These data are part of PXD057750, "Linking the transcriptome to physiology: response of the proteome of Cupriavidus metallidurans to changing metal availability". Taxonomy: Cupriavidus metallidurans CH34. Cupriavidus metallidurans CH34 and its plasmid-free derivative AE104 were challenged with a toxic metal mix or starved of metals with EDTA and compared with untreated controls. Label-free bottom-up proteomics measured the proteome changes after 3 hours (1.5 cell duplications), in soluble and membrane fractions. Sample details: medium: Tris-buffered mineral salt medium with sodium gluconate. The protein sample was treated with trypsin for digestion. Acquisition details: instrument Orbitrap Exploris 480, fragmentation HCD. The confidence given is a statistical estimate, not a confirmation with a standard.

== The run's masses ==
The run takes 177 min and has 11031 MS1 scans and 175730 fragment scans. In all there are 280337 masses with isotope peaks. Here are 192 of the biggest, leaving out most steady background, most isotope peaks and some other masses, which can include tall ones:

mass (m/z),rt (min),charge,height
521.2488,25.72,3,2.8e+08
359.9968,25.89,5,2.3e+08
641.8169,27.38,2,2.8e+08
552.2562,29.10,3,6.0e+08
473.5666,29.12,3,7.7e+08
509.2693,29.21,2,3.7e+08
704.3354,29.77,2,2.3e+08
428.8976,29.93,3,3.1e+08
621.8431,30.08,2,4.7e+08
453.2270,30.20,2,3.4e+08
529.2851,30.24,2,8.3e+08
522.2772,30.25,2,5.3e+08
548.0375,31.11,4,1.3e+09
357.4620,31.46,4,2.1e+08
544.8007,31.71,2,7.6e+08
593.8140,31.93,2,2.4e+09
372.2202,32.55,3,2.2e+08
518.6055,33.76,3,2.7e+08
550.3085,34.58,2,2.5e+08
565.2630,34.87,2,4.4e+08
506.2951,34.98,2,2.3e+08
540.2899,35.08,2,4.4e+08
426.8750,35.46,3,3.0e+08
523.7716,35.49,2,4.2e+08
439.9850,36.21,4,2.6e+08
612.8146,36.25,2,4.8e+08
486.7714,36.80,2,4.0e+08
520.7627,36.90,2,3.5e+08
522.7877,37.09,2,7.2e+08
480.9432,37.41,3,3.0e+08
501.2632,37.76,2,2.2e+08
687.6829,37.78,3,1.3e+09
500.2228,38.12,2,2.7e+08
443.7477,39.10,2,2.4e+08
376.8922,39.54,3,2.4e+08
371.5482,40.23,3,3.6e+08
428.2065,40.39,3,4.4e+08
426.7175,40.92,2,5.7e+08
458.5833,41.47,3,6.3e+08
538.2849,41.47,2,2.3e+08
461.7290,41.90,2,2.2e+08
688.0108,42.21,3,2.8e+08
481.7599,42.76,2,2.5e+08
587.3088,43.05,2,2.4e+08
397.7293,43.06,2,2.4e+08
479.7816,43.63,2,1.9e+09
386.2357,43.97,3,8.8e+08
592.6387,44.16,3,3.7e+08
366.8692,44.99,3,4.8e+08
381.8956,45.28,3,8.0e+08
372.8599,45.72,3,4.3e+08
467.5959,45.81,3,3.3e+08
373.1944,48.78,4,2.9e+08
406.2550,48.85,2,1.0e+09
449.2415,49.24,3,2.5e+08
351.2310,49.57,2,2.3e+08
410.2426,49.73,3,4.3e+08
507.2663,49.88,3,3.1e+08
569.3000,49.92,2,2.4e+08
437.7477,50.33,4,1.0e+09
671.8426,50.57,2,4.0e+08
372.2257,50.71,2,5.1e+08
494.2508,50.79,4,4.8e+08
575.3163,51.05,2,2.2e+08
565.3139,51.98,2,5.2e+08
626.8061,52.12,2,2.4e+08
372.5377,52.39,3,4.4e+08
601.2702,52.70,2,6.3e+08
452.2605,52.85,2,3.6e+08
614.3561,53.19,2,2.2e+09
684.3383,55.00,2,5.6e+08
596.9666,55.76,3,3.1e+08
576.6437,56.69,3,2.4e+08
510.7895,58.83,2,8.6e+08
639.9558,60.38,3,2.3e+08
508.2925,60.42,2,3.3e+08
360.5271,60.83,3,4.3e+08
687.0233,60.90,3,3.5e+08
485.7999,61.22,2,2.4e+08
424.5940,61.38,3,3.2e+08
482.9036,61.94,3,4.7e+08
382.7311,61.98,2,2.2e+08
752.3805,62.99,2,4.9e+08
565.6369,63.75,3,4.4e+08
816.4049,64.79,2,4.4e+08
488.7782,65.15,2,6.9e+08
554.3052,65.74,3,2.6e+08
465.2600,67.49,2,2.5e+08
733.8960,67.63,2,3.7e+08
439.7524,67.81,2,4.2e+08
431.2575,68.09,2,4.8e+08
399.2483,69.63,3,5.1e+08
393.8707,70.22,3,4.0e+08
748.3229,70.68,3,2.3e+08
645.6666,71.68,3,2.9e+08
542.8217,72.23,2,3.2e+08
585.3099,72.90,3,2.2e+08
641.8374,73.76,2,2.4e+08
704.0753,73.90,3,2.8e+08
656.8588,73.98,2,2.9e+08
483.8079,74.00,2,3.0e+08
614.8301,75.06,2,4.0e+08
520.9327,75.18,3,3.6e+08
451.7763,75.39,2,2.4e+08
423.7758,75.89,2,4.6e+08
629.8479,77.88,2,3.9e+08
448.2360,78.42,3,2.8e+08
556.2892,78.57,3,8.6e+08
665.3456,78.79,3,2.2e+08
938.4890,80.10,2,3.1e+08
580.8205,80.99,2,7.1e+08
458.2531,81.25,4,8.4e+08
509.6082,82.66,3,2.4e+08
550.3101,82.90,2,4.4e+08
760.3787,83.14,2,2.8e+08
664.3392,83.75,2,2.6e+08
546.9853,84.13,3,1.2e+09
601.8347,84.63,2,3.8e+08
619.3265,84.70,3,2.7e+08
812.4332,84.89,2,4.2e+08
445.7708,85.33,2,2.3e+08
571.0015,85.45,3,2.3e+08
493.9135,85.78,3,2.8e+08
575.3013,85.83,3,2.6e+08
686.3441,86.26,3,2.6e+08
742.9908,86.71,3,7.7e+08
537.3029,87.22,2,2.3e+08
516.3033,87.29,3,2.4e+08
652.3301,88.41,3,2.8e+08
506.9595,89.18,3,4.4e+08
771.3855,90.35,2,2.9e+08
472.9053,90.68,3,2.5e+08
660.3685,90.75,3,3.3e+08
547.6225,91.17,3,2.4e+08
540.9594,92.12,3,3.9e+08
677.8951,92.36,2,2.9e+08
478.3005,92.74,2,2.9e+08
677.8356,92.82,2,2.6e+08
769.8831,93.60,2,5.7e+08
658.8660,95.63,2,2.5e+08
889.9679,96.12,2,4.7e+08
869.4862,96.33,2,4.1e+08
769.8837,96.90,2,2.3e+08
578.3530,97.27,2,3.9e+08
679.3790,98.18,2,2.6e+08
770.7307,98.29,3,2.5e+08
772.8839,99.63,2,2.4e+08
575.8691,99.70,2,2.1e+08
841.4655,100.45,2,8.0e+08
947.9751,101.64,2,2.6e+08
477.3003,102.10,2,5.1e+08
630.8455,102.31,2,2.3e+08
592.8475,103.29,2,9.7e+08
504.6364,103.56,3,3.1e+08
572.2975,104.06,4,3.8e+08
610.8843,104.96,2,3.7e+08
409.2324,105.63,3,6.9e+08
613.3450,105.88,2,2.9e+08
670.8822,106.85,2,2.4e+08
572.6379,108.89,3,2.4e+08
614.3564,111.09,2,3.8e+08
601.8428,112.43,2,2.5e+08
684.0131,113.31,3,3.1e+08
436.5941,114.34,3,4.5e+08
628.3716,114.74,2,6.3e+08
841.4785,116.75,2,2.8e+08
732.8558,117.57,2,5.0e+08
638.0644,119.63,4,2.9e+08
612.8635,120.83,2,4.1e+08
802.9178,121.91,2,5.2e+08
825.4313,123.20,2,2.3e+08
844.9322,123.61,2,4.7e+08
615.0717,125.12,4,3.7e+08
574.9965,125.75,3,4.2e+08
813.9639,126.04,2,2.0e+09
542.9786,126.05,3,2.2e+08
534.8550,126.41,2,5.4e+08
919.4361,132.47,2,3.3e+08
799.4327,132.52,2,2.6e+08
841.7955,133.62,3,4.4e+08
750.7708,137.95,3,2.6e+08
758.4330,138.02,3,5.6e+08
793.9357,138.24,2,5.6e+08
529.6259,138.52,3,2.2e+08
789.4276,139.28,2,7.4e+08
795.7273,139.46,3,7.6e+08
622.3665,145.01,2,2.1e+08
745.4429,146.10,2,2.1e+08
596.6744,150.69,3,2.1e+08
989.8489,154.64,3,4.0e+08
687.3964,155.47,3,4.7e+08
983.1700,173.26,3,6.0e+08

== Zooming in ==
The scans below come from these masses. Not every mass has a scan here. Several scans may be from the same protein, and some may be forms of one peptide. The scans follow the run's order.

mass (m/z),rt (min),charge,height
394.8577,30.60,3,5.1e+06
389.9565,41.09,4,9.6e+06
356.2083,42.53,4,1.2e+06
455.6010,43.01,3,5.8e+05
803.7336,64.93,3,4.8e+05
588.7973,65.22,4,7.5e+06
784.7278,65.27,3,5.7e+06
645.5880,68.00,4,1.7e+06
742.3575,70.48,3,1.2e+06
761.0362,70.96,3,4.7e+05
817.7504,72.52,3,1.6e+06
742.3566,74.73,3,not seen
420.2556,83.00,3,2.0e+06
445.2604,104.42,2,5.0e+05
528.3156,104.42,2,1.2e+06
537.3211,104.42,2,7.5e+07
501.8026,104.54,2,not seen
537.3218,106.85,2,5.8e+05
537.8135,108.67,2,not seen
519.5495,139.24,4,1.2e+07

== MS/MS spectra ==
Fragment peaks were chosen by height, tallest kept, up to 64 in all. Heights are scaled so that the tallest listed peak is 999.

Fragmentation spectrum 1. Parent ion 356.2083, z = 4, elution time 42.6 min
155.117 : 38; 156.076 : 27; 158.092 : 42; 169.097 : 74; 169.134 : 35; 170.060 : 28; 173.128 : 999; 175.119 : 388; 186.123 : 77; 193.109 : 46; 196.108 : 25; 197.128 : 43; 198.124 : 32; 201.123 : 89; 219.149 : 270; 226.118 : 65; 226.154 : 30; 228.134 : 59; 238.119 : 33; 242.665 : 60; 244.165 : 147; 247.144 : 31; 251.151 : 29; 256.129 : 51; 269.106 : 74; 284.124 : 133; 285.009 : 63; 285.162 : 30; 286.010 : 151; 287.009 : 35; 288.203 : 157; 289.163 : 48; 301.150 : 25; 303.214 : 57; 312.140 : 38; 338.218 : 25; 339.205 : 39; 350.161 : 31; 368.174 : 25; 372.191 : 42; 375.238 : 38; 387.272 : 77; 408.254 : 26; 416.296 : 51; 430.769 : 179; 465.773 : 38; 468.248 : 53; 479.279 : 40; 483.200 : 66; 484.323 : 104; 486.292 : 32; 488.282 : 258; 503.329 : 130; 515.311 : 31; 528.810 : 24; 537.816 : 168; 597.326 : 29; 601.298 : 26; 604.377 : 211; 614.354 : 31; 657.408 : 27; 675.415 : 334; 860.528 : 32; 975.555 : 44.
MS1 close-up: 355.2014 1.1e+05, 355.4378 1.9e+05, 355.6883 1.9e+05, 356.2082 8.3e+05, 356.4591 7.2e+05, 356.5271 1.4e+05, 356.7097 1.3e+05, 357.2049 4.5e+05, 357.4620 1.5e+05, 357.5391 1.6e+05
Potential peptides:
- SIFVDK(cam)ATSLKR: probable, 90%
Identified fragments: 175.119 = y1; 303.214 = y2; 416.296 = y3; 503.329 = y4; 604.377 = y5; 675.415 = y6; 860.528 = y7; 430.769 = y7^2+; 975.555 = y8; 488.282 = y8^2+; 537.816 = y9^2+; 201.123 = b2; 158.092 = y1-NH3; 657.408 = y6-H2O; 479.279 = y8-H2O^2+; 528.810 = y9-H2O^2+; 173.128 = a2; 219.149 = int. FV-CO; 247.144 = int. FV; 301.150 = int. DK(cam)

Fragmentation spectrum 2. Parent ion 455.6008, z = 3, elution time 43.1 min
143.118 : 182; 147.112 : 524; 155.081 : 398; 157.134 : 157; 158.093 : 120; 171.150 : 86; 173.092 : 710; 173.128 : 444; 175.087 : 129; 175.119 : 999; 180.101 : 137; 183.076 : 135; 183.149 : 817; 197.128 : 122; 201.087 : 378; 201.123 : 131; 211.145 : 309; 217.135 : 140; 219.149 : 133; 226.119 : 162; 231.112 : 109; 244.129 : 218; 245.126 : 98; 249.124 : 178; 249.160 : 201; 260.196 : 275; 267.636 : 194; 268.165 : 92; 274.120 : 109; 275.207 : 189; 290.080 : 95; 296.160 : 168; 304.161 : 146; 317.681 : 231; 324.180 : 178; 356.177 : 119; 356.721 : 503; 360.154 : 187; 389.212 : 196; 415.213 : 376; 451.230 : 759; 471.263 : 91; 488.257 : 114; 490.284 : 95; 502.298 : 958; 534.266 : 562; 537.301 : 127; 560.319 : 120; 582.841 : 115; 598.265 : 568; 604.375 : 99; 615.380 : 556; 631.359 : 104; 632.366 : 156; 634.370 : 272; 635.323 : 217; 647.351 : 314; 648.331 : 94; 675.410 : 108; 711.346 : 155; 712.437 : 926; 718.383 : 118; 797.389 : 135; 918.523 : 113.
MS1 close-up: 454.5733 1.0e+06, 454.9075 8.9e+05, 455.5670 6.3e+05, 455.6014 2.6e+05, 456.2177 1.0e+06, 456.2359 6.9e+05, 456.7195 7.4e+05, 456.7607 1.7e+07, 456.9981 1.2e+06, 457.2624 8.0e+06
Relative to scan 1, the neutral mass is about 57.02 Da lighter. Shared peaks include that scan's b2, y1, y5 and y6. Shifted by that mass: that scan's y8 to 918.523.
Potential peptides:
- SIFVDKATSLKR: probable, 90%
Identified fragments: 175.119 = y1; 604.375 = y5; 675.410 = y6; 918.523 = y8; 582.841 = y10^2+; 201.123 = b2; 158.093 = y1-NH3; 173.128 = a2

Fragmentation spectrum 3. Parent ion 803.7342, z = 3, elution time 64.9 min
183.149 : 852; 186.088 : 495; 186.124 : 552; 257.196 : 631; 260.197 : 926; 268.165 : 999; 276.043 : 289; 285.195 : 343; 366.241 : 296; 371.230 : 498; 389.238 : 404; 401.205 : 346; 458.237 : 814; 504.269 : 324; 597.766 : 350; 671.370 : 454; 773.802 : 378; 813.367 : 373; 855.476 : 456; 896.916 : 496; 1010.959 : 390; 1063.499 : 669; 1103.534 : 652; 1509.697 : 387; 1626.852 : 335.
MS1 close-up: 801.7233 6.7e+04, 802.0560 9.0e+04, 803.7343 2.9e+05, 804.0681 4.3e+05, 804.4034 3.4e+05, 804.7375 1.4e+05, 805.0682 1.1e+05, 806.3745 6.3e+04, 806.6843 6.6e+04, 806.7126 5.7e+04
Potential peptides:
- K(cam)VVESAIANAEHNEGADIDELK: outside chance, 30%
- (cam)-KVVESAIANAEHNEGADIDELK: outside chance, 10%
Identified fragments (best match): 260.197 = y2; 389.238 = y3; 504.269 = y4; 1103.534 = y10; 813.367 = y15^2+; 285.195 = b2; 671.370 = b6; 896.916 = b17^2+; 371.230 = y3-H2O; 268.165 = b2-NH3; 257.196 = a2; 186.088 = int. AN; 401.205 = int. ESAI

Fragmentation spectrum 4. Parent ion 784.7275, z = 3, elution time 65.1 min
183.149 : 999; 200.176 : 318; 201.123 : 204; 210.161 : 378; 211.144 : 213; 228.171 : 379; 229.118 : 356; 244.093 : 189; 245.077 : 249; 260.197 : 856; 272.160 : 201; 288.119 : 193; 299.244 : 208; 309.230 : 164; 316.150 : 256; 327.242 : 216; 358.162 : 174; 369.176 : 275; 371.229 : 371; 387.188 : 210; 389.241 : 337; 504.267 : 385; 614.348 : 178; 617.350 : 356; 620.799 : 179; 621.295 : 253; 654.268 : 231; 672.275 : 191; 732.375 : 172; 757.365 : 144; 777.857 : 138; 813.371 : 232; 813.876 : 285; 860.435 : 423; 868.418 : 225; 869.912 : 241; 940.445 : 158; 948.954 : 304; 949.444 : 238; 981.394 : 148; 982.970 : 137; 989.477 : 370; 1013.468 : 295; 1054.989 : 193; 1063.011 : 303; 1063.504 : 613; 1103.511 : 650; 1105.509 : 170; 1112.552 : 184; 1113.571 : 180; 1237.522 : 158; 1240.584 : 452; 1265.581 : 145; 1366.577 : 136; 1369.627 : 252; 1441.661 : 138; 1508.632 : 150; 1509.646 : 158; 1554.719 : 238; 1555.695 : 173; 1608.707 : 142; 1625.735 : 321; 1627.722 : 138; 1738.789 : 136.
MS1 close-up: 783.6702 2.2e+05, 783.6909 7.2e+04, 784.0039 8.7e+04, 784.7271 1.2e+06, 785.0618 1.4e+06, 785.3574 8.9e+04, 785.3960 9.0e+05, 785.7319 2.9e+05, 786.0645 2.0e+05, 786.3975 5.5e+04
Potential peptides:
- KVVESAIANAEHNEGADIDELK: secure, 99%
Identified fragments: 260.197 = y2; 389.241 = y3; 504.267 = y4; 617.350 = y5; 732.375 = y6; 860.435 = y8; 989.477 = y9; 1103.511 = y10; 1240.584 = y11; 620.799 = y11^2+; 1369.627 = y12; 1554.719 = y14; 777.857 = y14^2+; 1625.735 = y15; 813.371 = y15^2+; 869.912 = y16^2+; 948.954 = y18^2+; 1013.468 = y19^2+; 1063.011 = y20^2+; 1112.552 = y21^2+; 228.171 = b2; 327.242 = b3; 272.160 = b5^2+; 614.348 = b6; 868.418 = b17^2+; 371.229 = y3-H2O; 1608.707 = y15-NH3; 940.445 = y18-NH3^2+; 210.161 = b2-H2O; 211.144 = b2-NH3; 309.230 = b3-H2O; 200.176 = a2; 299.244 = a3; 201.123 = int. VE-CO; 229.118 = int. VE; 244.093 = int. NE; 245.077 = int. DE; 288.119 = int. ESA; 316.150 = int. VES; 358.162 = int. IDE; 387.188 = int. VESA; 621.295 = y11^2+ isotope; 813.876 = y15^2+ isotope; 1063.504 = y20^2+ isotope

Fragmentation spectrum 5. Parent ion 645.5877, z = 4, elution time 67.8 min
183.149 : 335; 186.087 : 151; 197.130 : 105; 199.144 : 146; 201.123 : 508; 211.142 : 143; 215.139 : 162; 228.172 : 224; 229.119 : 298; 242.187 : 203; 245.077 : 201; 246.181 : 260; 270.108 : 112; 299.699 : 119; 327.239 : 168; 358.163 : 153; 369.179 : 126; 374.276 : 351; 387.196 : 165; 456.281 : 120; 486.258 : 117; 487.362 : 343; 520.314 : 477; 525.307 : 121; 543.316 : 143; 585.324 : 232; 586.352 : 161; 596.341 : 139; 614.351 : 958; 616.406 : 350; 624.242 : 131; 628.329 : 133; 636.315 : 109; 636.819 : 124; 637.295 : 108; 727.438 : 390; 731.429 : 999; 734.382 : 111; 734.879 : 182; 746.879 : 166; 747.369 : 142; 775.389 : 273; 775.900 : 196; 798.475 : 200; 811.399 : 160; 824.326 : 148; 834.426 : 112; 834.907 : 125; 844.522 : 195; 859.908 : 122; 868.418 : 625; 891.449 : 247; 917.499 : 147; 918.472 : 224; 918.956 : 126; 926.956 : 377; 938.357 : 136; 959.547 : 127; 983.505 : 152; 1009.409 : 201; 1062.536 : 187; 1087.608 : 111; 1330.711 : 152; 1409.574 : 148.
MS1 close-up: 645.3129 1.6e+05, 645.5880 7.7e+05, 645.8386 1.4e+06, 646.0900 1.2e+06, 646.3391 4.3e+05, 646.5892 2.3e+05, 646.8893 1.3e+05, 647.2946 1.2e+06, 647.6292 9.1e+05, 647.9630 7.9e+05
Compared with scan 4, this peptide measures about 227.16 Da heavier. The peaks in common include scan 4's b2, b3, b6 and b17^2+. Moved by the same mass: that scan's y2 to 487.362 (y4 here), y3 to 616.406 (y5 here), y4 to 731.429 (y6 here), y5 to 844.522 (y7 here), y6 to 959.547 (y8 here).
Potential peptides:
- KVVESAIANAEHNEGADIDELKVK: secure, 99%
Identified fragments: 246.181 = y2; 374.276 = y3; 487.362 = y4; 616.406 = y5; 731.429 = y6; 844.522 = y7; 959.547 = y8; 1087.608 = y10; 1330.711 = y12; 734.382 = y13^2+; 834.426 = y15^2+; 891.449 = y16^2+; 926.956 = y17^2+; 983.505 = y18^2+; 1062.536 = y20^2+; 228.172 = b2; 327.239 = b3; 456.281 = b4; 543.316 = b5; 614.351 = b6; 727.438 = b7; 798.475 = b8; 746.879 = b14^2+; 775.389 = b15^2+; 868.418 = b17^2+; 299.699 = y5-H2O^2+; 211.142 = b2-NH3; 525.307 = b5-H2O; 596.341 = b6-H2O; 859.908 = b17-NH3^2+; 186.087 = int. AN; 199.144 = int. VV; 201.123 = int. VE-CO; 229.119 = int. VE; 242.187 = int. LK; 245.077 = int. DE; 358.163 = int. IDE; 486.258 = int. DELK; 734.879 = y13^2+ isotope

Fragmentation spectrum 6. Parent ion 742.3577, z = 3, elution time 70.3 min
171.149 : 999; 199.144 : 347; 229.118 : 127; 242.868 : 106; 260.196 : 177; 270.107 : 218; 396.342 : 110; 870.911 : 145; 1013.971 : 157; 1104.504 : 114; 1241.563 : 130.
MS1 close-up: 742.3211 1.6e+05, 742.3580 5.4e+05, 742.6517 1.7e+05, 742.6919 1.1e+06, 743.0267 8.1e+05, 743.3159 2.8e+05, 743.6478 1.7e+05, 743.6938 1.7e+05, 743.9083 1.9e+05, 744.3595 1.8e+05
Potential peptides:
- VVESAIANAEHN(deam)EGADIDELK: uncertain, 55%
Identified fragments: 260.196 = y2; 1104.504 = y10; 1241.563 = y11; 1013.971 = y19^2+; 199.144 = b2; 171.149 = a2; 229.118 = int. VE

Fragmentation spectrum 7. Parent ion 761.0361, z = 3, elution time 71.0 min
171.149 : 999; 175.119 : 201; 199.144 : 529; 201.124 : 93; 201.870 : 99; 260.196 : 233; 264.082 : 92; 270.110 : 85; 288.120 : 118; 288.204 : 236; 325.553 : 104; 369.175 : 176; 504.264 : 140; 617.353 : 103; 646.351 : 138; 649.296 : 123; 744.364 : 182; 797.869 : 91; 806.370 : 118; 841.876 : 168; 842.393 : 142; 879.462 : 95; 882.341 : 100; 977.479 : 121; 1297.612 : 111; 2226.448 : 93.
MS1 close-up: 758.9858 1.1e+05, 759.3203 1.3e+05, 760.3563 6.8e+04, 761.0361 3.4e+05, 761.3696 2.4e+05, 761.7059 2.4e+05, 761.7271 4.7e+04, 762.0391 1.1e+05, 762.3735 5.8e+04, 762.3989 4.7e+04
Potential peptides:
- VVESAIANAEH(cam)NEGADIDELK: outside chance, 30%
Identified fragments: 260.196 = y2; 504.264 = y4; 617.353 = y5; 1297.612 = y11; 649.296 = y11^2+; 806.370 = y14^2+; 841.876 = y15^2+; 977.479 = y18^2+; 199.144 = b2; 171.149 = a2; 270.110 = int. ESA-H2O; 288.120 = int. ESA

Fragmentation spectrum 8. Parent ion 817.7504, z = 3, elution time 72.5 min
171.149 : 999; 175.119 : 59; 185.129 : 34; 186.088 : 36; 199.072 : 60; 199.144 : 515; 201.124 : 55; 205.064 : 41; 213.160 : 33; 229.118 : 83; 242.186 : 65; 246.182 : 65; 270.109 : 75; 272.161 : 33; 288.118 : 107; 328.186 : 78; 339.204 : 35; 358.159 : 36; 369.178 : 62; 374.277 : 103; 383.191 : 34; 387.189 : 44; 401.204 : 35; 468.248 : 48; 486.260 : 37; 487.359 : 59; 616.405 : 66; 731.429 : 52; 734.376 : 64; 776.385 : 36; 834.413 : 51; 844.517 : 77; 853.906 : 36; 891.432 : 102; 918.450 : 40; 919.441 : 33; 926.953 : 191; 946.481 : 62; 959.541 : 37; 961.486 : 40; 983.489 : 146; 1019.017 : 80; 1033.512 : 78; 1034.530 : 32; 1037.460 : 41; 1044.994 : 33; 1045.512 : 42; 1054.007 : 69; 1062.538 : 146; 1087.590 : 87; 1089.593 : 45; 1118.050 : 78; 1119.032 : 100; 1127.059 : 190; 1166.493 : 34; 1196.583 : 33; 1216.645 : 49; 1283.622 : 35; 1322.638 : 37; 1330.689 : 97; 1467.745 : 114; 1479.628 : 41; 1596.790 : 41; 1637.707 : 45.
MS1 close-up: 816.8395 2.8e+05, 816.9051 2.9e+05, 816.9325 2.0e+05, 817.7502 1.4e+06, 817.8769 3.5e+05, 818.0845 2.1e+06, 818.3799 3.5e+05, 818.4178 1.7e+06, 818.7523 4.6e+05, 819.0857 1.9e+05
Against scan 5, this peptide measures about 128.09 Da lighter. Shared peaks include scan 5's y10, y12, y13^2+, y15^2+, y16^2+, y17^2+, y18^2+ and y20^2+. Shifted by that mass: scan 5's b3 to 199.144 (b2 here), b4 to 328.186 (b3 here), b6 to 486.260 (b5 here).
Potential peptides:
- VVESAIANAEHNEGADIDELKVK: secure, 99%
Identified fragments: 246.182 = y2; 374.277 = y3; 487.359 = y4; 616.405 = y5; 731.429 = y6; 844.517 = y7; 959.541 = y8; 1087.590 = y10; 1216.645 = y11; 1330.689 = y12; 1467.745 = y13; 734.376 = y13^2+; 1596.790 = y14; 834.413 = y15^2+; 891.432 = y16^2+; 926.953 = y17^2+; 983.489 = y18^2+; 1019.017 = y19^2+; 1062.538 = y20^2+; 1127.059 = y21^2+; 199.144 = b2; 328.186 = b3; 486.260 = b5; 918.450 = y17-NH3^2+; 1054.007 = y20-NH3^2+; 1118.050 = y21-H2O^2+; 468.248 = b5-H2O; 171.149 = a2; 185.129 = int. AI; 186.088 = int. AN; 201.124 = int. VE-CO; 229.118 = int. VE; 242.186 = int. LK; 270.109 = int. ESA-H2O; 272.161 = int. SAI; 288.118 = int. ESA; 358.159 = int. IDE; 387.189 = int. VESA; 401.204 = int. ESAI

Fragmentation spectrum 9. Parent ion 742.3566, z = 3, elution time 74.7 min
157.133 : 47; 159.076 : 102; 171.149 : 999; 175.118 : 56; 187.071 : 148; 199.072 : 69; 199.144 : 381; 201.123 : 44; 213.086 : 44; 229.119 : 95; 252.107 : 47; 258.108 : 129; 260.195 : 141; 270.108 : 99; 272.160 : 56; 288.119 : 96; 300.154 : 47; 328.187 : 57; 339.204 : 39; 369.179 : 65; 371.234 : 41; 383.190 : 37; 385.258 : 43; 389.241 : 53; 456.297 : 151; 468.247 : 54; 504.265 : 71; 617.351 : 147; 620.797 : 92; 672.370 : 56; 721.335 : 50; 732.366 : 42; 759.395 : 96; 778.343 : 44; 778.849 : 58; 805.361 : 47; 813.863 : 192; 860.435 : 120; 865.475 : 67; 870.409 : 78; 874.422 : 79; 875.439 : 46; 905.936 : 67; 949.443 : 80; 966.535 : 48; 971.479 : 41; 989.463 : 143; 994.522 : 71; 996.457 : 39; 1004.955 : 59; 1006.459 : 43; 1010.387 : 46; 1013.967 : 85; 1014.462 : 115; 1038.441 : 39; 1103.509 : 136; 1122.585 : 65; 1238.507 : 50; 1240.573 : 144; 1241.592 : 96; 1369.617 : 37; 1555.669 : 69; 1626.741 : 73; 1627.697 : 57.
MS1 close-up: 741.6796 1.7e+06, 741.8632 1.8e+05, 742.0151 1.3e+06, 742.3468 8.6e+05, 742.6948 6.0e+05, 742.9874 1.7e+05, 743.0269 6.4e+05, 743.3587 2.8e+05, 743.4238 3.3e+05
Relative to scan 4, this peptide measures about 127.11 Da lighter. The peaks in common include that scan's y5, y6, y8, y9, y10, y11, y11^2+ and y12.
Potential peptides:
- VVESAIAN(deam)AEHNEGADIDELK: probable, 95%
Identified fragments: 260.195 = y2; 389.241 = y3; 504.265 = y4; 617.351 = y5; 732.366 = y6; 860.435 = y8; 989.463 = y9; 1103.509 = y10; 1240.573 = y11; 620.797 = y11^2+; 1369.617 = y12; 1555.669 = y14; 778.343 = y14^2+; 1626.741 = y15; 813.863 = y15^2+; 870.409 = y16^2+; 905.936 = y17^2+; 949.443 = y18^2+; 1013.967 = y19^2+; 199.144 = b2; 328.187 = b3; 371.234 = y3-H2O; 971.479 = y9-H2O; 805.361 = y15-NH3^2+; 1004.955 = y19-H2O^2+; 468.247 = b5-H2O; 171.149 = a2; 159.076 = int. SA; 187.071 = int. AN(deam); 201.123 = int. VE-CO; 229.119 = int. VE; 252.107 = int. HN; 258.108 = int. AN(deam)A; 270.108 = int. ESA-H2O; 272.160 = int. SAI; 288.119 = int. ESA; 300.154 = int. IAN(deam); 778.849 = y14^2+ isotope; 1014.462 = y19^2+ isotope

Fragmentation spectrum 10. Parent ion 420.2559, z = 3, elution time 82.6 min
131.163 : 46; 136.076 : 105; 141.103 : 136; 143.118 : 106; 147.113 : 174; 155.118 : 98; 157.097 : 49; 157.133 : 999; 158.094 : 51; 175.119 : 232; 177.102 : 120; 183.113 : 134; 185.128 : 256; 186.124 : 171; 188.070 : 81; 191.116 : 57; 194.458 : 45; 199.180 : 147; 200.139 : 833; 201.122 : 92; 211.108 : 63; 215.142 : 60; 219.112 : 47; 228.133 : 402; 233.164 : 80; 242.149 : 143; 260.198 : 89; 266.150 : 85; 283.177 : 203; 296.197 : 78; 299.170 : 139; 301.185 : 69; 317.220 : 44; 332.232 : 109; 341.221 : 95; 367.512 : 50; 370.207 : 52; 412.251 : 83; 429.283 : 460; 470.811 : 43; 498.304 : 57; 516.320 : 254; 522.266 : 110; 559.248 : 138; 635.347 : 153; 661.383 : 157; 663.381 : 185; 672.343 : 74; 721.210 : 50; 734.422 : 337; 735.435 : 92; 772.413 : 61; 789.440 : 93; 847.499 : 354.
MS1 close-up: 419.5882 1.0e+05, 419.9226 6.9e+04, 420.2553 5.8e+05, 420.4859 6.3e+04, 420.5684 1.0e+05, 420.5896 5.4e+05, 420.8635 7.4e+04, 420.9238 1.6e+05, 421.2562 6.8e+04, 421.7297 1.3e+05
Potential peptides:
- ALNILAFSPK(cam)K: probable, 85%
Identified fragments: 147.113 = y1; 332.232 = y2; 429.283 = y3; 215.142 = y3^2+; 516.320 = y4; 663.381 = y5; 734.422 = y6; 847.499 = y7; 185.128 = b2; 299.170 = b3; 412.251 = b4; 498.304 = y4-H2O; 157.133 = a2; 191.116 = int. AF-CO; 200.139 = int. LN-CO; 219.112 = int. AF; 228.133 = int. LN; 283.177 = int. PK(cam); 341.221 = int. LNI; 370.207 = int. SPK(cam)

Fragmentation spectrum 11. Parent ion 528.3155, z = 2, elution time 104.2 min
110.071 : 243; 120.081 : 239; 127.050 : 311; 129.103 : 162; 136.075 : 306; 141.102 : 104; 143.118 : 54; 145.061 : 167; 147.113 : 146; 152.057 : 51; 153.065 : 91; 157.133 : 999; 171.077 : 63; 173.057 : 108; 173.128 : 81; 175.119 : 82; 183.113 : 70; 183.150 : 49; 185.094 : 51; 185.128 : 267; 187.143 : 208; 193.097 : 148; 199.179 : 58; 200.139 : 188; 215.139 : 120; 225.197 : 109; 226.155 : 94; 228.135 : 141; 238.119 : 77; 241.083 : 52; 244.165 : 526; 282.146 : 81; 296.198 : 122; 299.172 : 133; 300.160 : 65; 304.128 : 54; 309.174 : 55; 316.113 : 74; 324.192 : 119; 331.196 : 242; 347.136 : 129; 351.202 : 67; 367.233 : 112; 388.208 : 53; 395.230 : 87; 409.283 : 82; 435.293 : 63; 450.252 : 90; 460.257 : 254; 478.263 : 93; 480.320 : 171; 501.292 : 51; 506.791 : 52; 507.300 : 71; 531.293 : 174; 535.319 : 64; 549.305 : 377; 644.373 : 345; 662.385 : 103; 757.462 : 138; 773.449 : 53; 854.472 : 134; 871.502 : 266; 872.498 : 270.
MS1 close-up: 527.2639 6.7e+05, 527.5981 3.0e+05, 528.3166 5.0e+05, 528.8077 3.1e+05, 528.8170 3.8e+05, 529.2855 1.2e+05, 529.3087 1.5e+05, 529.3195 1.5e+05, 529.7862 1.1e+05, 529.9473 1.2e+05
Potential peptides: not identified

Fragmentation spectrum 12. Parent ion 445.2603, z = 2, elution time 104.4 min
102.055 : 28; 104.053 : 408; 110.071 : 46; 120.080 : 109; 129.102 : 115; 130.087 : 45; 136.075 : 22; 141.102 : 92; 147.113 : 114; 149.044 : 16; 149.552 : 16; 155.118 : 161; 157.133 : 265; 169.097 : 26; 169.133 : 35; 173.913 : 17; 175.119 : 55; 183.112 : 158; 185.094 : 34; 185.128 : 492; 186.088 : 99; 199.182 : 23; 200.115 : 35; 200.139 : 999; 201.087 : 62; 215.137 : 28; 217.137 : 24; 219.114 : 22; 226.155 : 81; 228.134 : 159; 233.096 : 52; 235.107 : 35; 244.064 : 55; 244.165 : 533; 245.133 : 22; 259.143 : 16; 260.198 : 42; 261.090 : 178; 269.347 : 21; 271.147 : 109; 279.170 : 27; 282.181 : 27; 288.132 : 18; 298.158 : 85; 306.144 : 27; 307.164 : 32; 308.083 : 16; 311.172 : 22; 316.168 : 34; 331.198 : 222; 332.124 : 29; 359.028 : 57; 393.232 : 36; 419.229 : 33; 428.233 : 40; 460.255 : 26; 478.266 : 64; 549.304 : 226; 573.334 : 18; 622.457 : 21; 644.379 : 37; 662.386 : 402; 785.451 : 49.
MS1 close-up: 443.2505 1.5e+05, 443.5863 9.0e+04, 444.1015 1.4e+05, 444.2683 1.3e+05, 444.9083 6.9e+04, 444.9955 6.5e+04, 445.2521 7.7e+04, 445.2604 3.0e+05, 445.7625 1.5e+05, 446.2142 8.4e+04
Potential peptides:
- NILAFSPK: secure, 99%
Identified fragments: 147.113 = y1; 244.165 = y2; 331.198 = y3; 478.266 = y4; 549.304 = y5; 662.386 = y6; 228.134 = b2; 129.102 = y1-H2O; 130.087 = y1-NH3; 226.155 = y2-H2O; 460.255 = y4-H2O; 644.379 = y6-H2O; 200.139 = a2; 157.133 = int. LA-CO; 185.094 = int. SP; 185.128 = int. LA; 219.114 = int. AF; 235.107 = int. FS; 288.132 = int. AFS-H2O; 306.144 = int. AFS; 419.229 = int. LAFS; 120.080 = Imm-F

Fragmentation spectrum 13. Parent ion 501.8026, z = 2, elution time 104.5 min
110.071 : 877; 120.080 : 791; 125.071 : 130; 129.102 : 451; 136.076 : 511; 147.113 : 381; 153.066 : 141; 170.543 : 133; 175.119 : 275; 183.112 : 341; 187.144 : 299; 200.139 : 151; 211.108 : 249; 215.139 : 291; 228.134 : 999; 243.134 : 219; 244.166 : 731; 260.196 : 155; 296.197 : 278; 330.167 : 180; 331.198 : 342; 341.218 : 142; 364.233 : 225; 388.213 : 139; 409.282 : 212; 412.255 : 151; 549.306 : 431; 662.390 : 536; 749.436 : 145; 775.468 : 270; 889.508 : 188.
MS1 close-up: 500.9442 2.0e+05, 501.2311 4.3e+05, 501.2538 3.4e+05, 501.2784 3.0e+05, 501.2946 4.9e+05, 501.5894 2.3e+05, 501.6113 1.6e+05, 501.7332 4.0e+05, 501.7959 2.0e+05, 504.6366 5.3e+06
Relative to scan 12, this peptide measures about 113.08 Da heavier. Shared peaks include scan 12's y1, y2, y3, y5 and y6. Moved by the same mass: scan 12's b2 to 341.218 (b3 here).
Potential peptides:
- LNILAFSPK: secure, 99%
Identified fragments: 147.113 = y1; 244.166 = y2; 331.198 = y3; 549.306 = y5; 662.390 = y6; 775.468 = y7; 889.508 = y8; 228.134 = b2; 341.218 = b3; 129.102 = y1-H2O; 211.108 = b2-NH3; 200.139 = a2; 412.255 = int. NILA; 120.080 = Imm-F

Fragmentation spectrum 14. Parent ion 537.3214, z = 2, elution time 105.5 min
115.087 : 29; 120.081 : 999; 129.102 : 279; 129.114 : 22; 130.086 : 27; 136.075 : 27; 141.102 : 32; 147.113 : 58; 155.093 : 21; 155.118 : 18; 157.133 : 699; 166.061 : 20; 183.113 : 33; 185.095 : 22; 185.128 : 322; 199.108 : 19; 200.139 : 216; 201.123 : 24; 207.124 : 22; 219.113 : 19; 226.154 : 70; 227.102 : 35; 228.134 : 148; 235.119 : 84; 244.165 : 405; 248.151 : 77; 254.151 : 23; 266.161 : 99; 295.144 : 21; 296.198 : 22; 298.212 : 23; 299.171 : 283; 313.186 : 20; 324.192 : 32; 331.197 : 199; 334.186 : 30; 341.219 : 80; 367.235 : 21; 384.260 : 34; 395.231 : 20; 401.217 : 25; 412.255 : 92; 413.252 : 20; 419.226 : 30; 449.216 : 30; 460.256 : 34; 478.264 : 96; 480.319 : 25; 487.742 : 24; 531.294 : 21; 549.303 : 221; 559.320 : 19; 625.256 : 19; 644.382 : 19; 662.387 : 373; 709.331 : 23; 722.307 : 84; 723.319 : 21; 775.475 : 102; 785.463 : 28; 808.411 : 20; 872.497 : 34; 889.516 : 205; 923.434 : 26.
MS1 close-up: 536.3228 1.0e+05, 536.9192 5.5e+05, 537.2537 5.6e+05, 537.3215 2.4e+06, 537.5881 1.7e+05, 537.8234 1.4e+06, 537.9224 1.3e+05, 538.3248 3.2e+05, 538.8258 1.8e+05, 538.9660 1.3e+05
Against scan 13, the neutral mass is about 71.04 Da heavier. The peaks in common include scan 13's y1, y2, y3, y5, y6, y7 and y8. Shifted by that mass: scan 13's b2 to 299.171 (b3 here), b3 to 412.255 (b4 here).
Potential peptides:
- ALNILAFSPK: secure, 99%
Identified fragments: 147.113 = y1; 244.165 = y2; 331.197 = y3; 478.264 = y4; 549.303 = y5; 662.387 = y6; 775.475 = y7; 889.516 = y8; 185.128 = b2; 299.171 = b3; 412.255 = b4; 129.102 = y1-H2O; 130.086 = y1-NH3; 226.154 = y2-H2O; 313.186 = y3-H2O; 460.256 = y4-H2O; 531.294 = y5-H2O; 644.382 = y6-H2O; 395.231 = b4-NH3; 157.133 = a2; 384.260 = a4; 200.139 = int. LN-CO; 219.113 = int. AF; 228.134 = int. LN; 298.212 = int. ILA; 341.219 = int. LNI; 419.226 = int. LAFS; 120.081 = Imm-F

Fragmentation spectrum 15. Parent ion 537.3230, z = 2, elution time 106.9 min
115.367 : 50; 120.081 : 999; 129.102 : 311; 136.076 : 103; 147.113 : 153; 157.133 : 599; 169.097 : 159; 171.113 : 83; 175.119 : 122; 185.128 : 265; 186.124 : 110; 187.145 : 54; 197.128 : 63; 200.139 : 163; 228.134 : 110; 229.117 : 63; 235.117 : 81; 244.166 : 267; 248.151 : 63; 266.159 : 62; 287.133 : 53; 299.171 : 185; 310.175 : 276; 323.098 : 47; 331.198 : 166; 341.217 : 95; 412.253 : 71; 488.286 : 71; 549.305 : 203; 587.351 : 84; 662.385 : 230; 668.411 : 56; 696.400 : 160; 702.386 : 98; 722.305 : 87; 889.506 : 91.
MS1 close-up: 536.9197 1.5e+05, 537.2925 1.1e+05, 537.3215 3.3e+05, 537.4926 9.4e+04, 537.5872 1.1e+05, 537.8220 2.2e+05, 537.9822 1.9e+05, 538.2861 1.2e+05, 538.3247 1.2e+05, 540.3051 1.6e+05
The same precursor as scan 14. Shared peaks include scan 14's b3, b4, y1, y2, y3, y5, y6 and y8.
Potential peptides:
- ALNILAFSPK: secure, 99%
Identified fragments: 147.113 = y1; 244.166 = y2; 331.198 = y3; 549.305 = y5; 662.385 = y6; 889.506 = y8; 185.128 = b2; 299.171 = b3; 412.253 = b4; 129.102 = y1-H2O; 157.133 = a2; 200.139 = int. LN-CO; 228.134 = int. LN; 341.217 = int. LNI; 120.081 = Imm-F

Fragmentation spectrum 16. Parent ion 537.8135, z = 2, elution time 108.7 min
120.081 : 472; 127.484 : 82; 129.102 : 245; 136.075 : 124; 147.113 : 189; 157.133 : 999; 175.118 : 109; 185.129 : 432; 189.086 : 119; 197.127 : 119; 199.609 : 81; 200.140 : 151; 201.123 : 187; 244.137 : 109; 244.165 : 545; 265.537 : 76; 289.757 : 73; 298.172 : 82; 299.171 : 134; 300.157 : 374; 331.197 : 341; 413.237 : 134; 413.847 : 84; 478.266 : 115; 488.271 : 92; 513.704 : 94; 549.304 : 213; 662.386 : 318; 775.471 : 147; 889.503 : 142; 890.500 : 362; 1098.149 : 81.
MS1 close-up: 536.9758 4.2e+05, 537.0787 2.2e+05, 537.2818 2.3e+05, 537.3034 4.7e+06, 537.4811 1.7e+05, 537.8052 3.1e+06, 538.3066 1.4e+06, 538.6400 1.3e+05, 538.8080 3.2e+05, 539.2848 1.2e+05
Compared with scan 15, this peptide measures about 0.98 Da heavier. Shared peaks include scan 15's b2, y1, y2, y3, y5 and y6. Moved by the same mass: that scan's b3 to 300.157, b4 to 413.237, y8 to 890.500.
Potential peptides:
- ALN(deam)ILAFSPK: secure, 99%
Identified fragments: 147.113 = y1; 244.165 = y2; 331.197 = y3; 478.266 = y4; 549.304 = y5; 662.386 = y6; 775.471 = y7; 890.500 = y8; 185.129 = b2; 300.157 = b3; 413.237 = b4; 129.102 = y1-H2O; 157.133 = a2; 120.081 = Imm-F

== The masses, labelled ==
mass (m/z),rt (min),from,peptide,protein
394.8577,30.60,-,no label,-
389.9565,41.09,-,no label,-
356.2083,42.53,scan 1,SIFVDK(cam)ATSLKR,rplV
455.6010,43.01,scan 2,SIFVDKATSLKR,rplV
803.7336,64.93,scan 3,K(cam)VVESAIANAEHNEGADIDELK (only a guess),"rplV, if the peptide is right"
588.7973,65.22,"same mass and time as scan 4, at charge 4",KVVESAIANAEHNEGADIDELK,rplV
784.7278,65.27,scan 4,KVVESAIANAEHNEGADIDELK,rplV
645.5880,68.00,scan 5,KVVESAIANAEHNEGADIDELKVK,rplV
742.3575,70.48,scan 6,VVESAIANAEHN(deam)EGADIDELK (uncertain),"rplV, if the peptide is right"
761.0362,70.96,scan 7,VVESAIANAEH(cam)NEGADIDELK (only a guess),"rplV, if the peptide is right"
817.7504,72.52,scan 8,VVESAIANAEHNEGADIDELKVK,rplV
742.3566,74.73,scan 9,VVESAIAN(deam)AEHNEGADIDELK,rplV
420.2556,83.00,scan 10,ALNILAFSPK(cam)K,rplV
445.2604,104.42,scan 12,NILAFSPK,rplV
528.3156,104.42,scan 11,no label,-
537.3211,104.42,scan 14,ALNILAFSPK,rplV
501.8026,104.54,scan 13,LNILAFSPK,rplV
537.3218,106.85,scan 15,ALNILAFSPK,rplV
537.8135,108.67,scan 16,ALN(deam)ILAFSPK,rplV
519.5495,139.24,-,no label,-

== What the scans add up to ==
- Scans 1, 2, 4, 5, 8, 9, 10, 12, 13, 14, 15 and 16: 9 peptides of Large ribosomal subunit protein uL22 (rplV, Q1LI42). These scans cover residues 32-42 and 49-84 of its 109 residues. Scans 3, 6 and 7 may belong here too.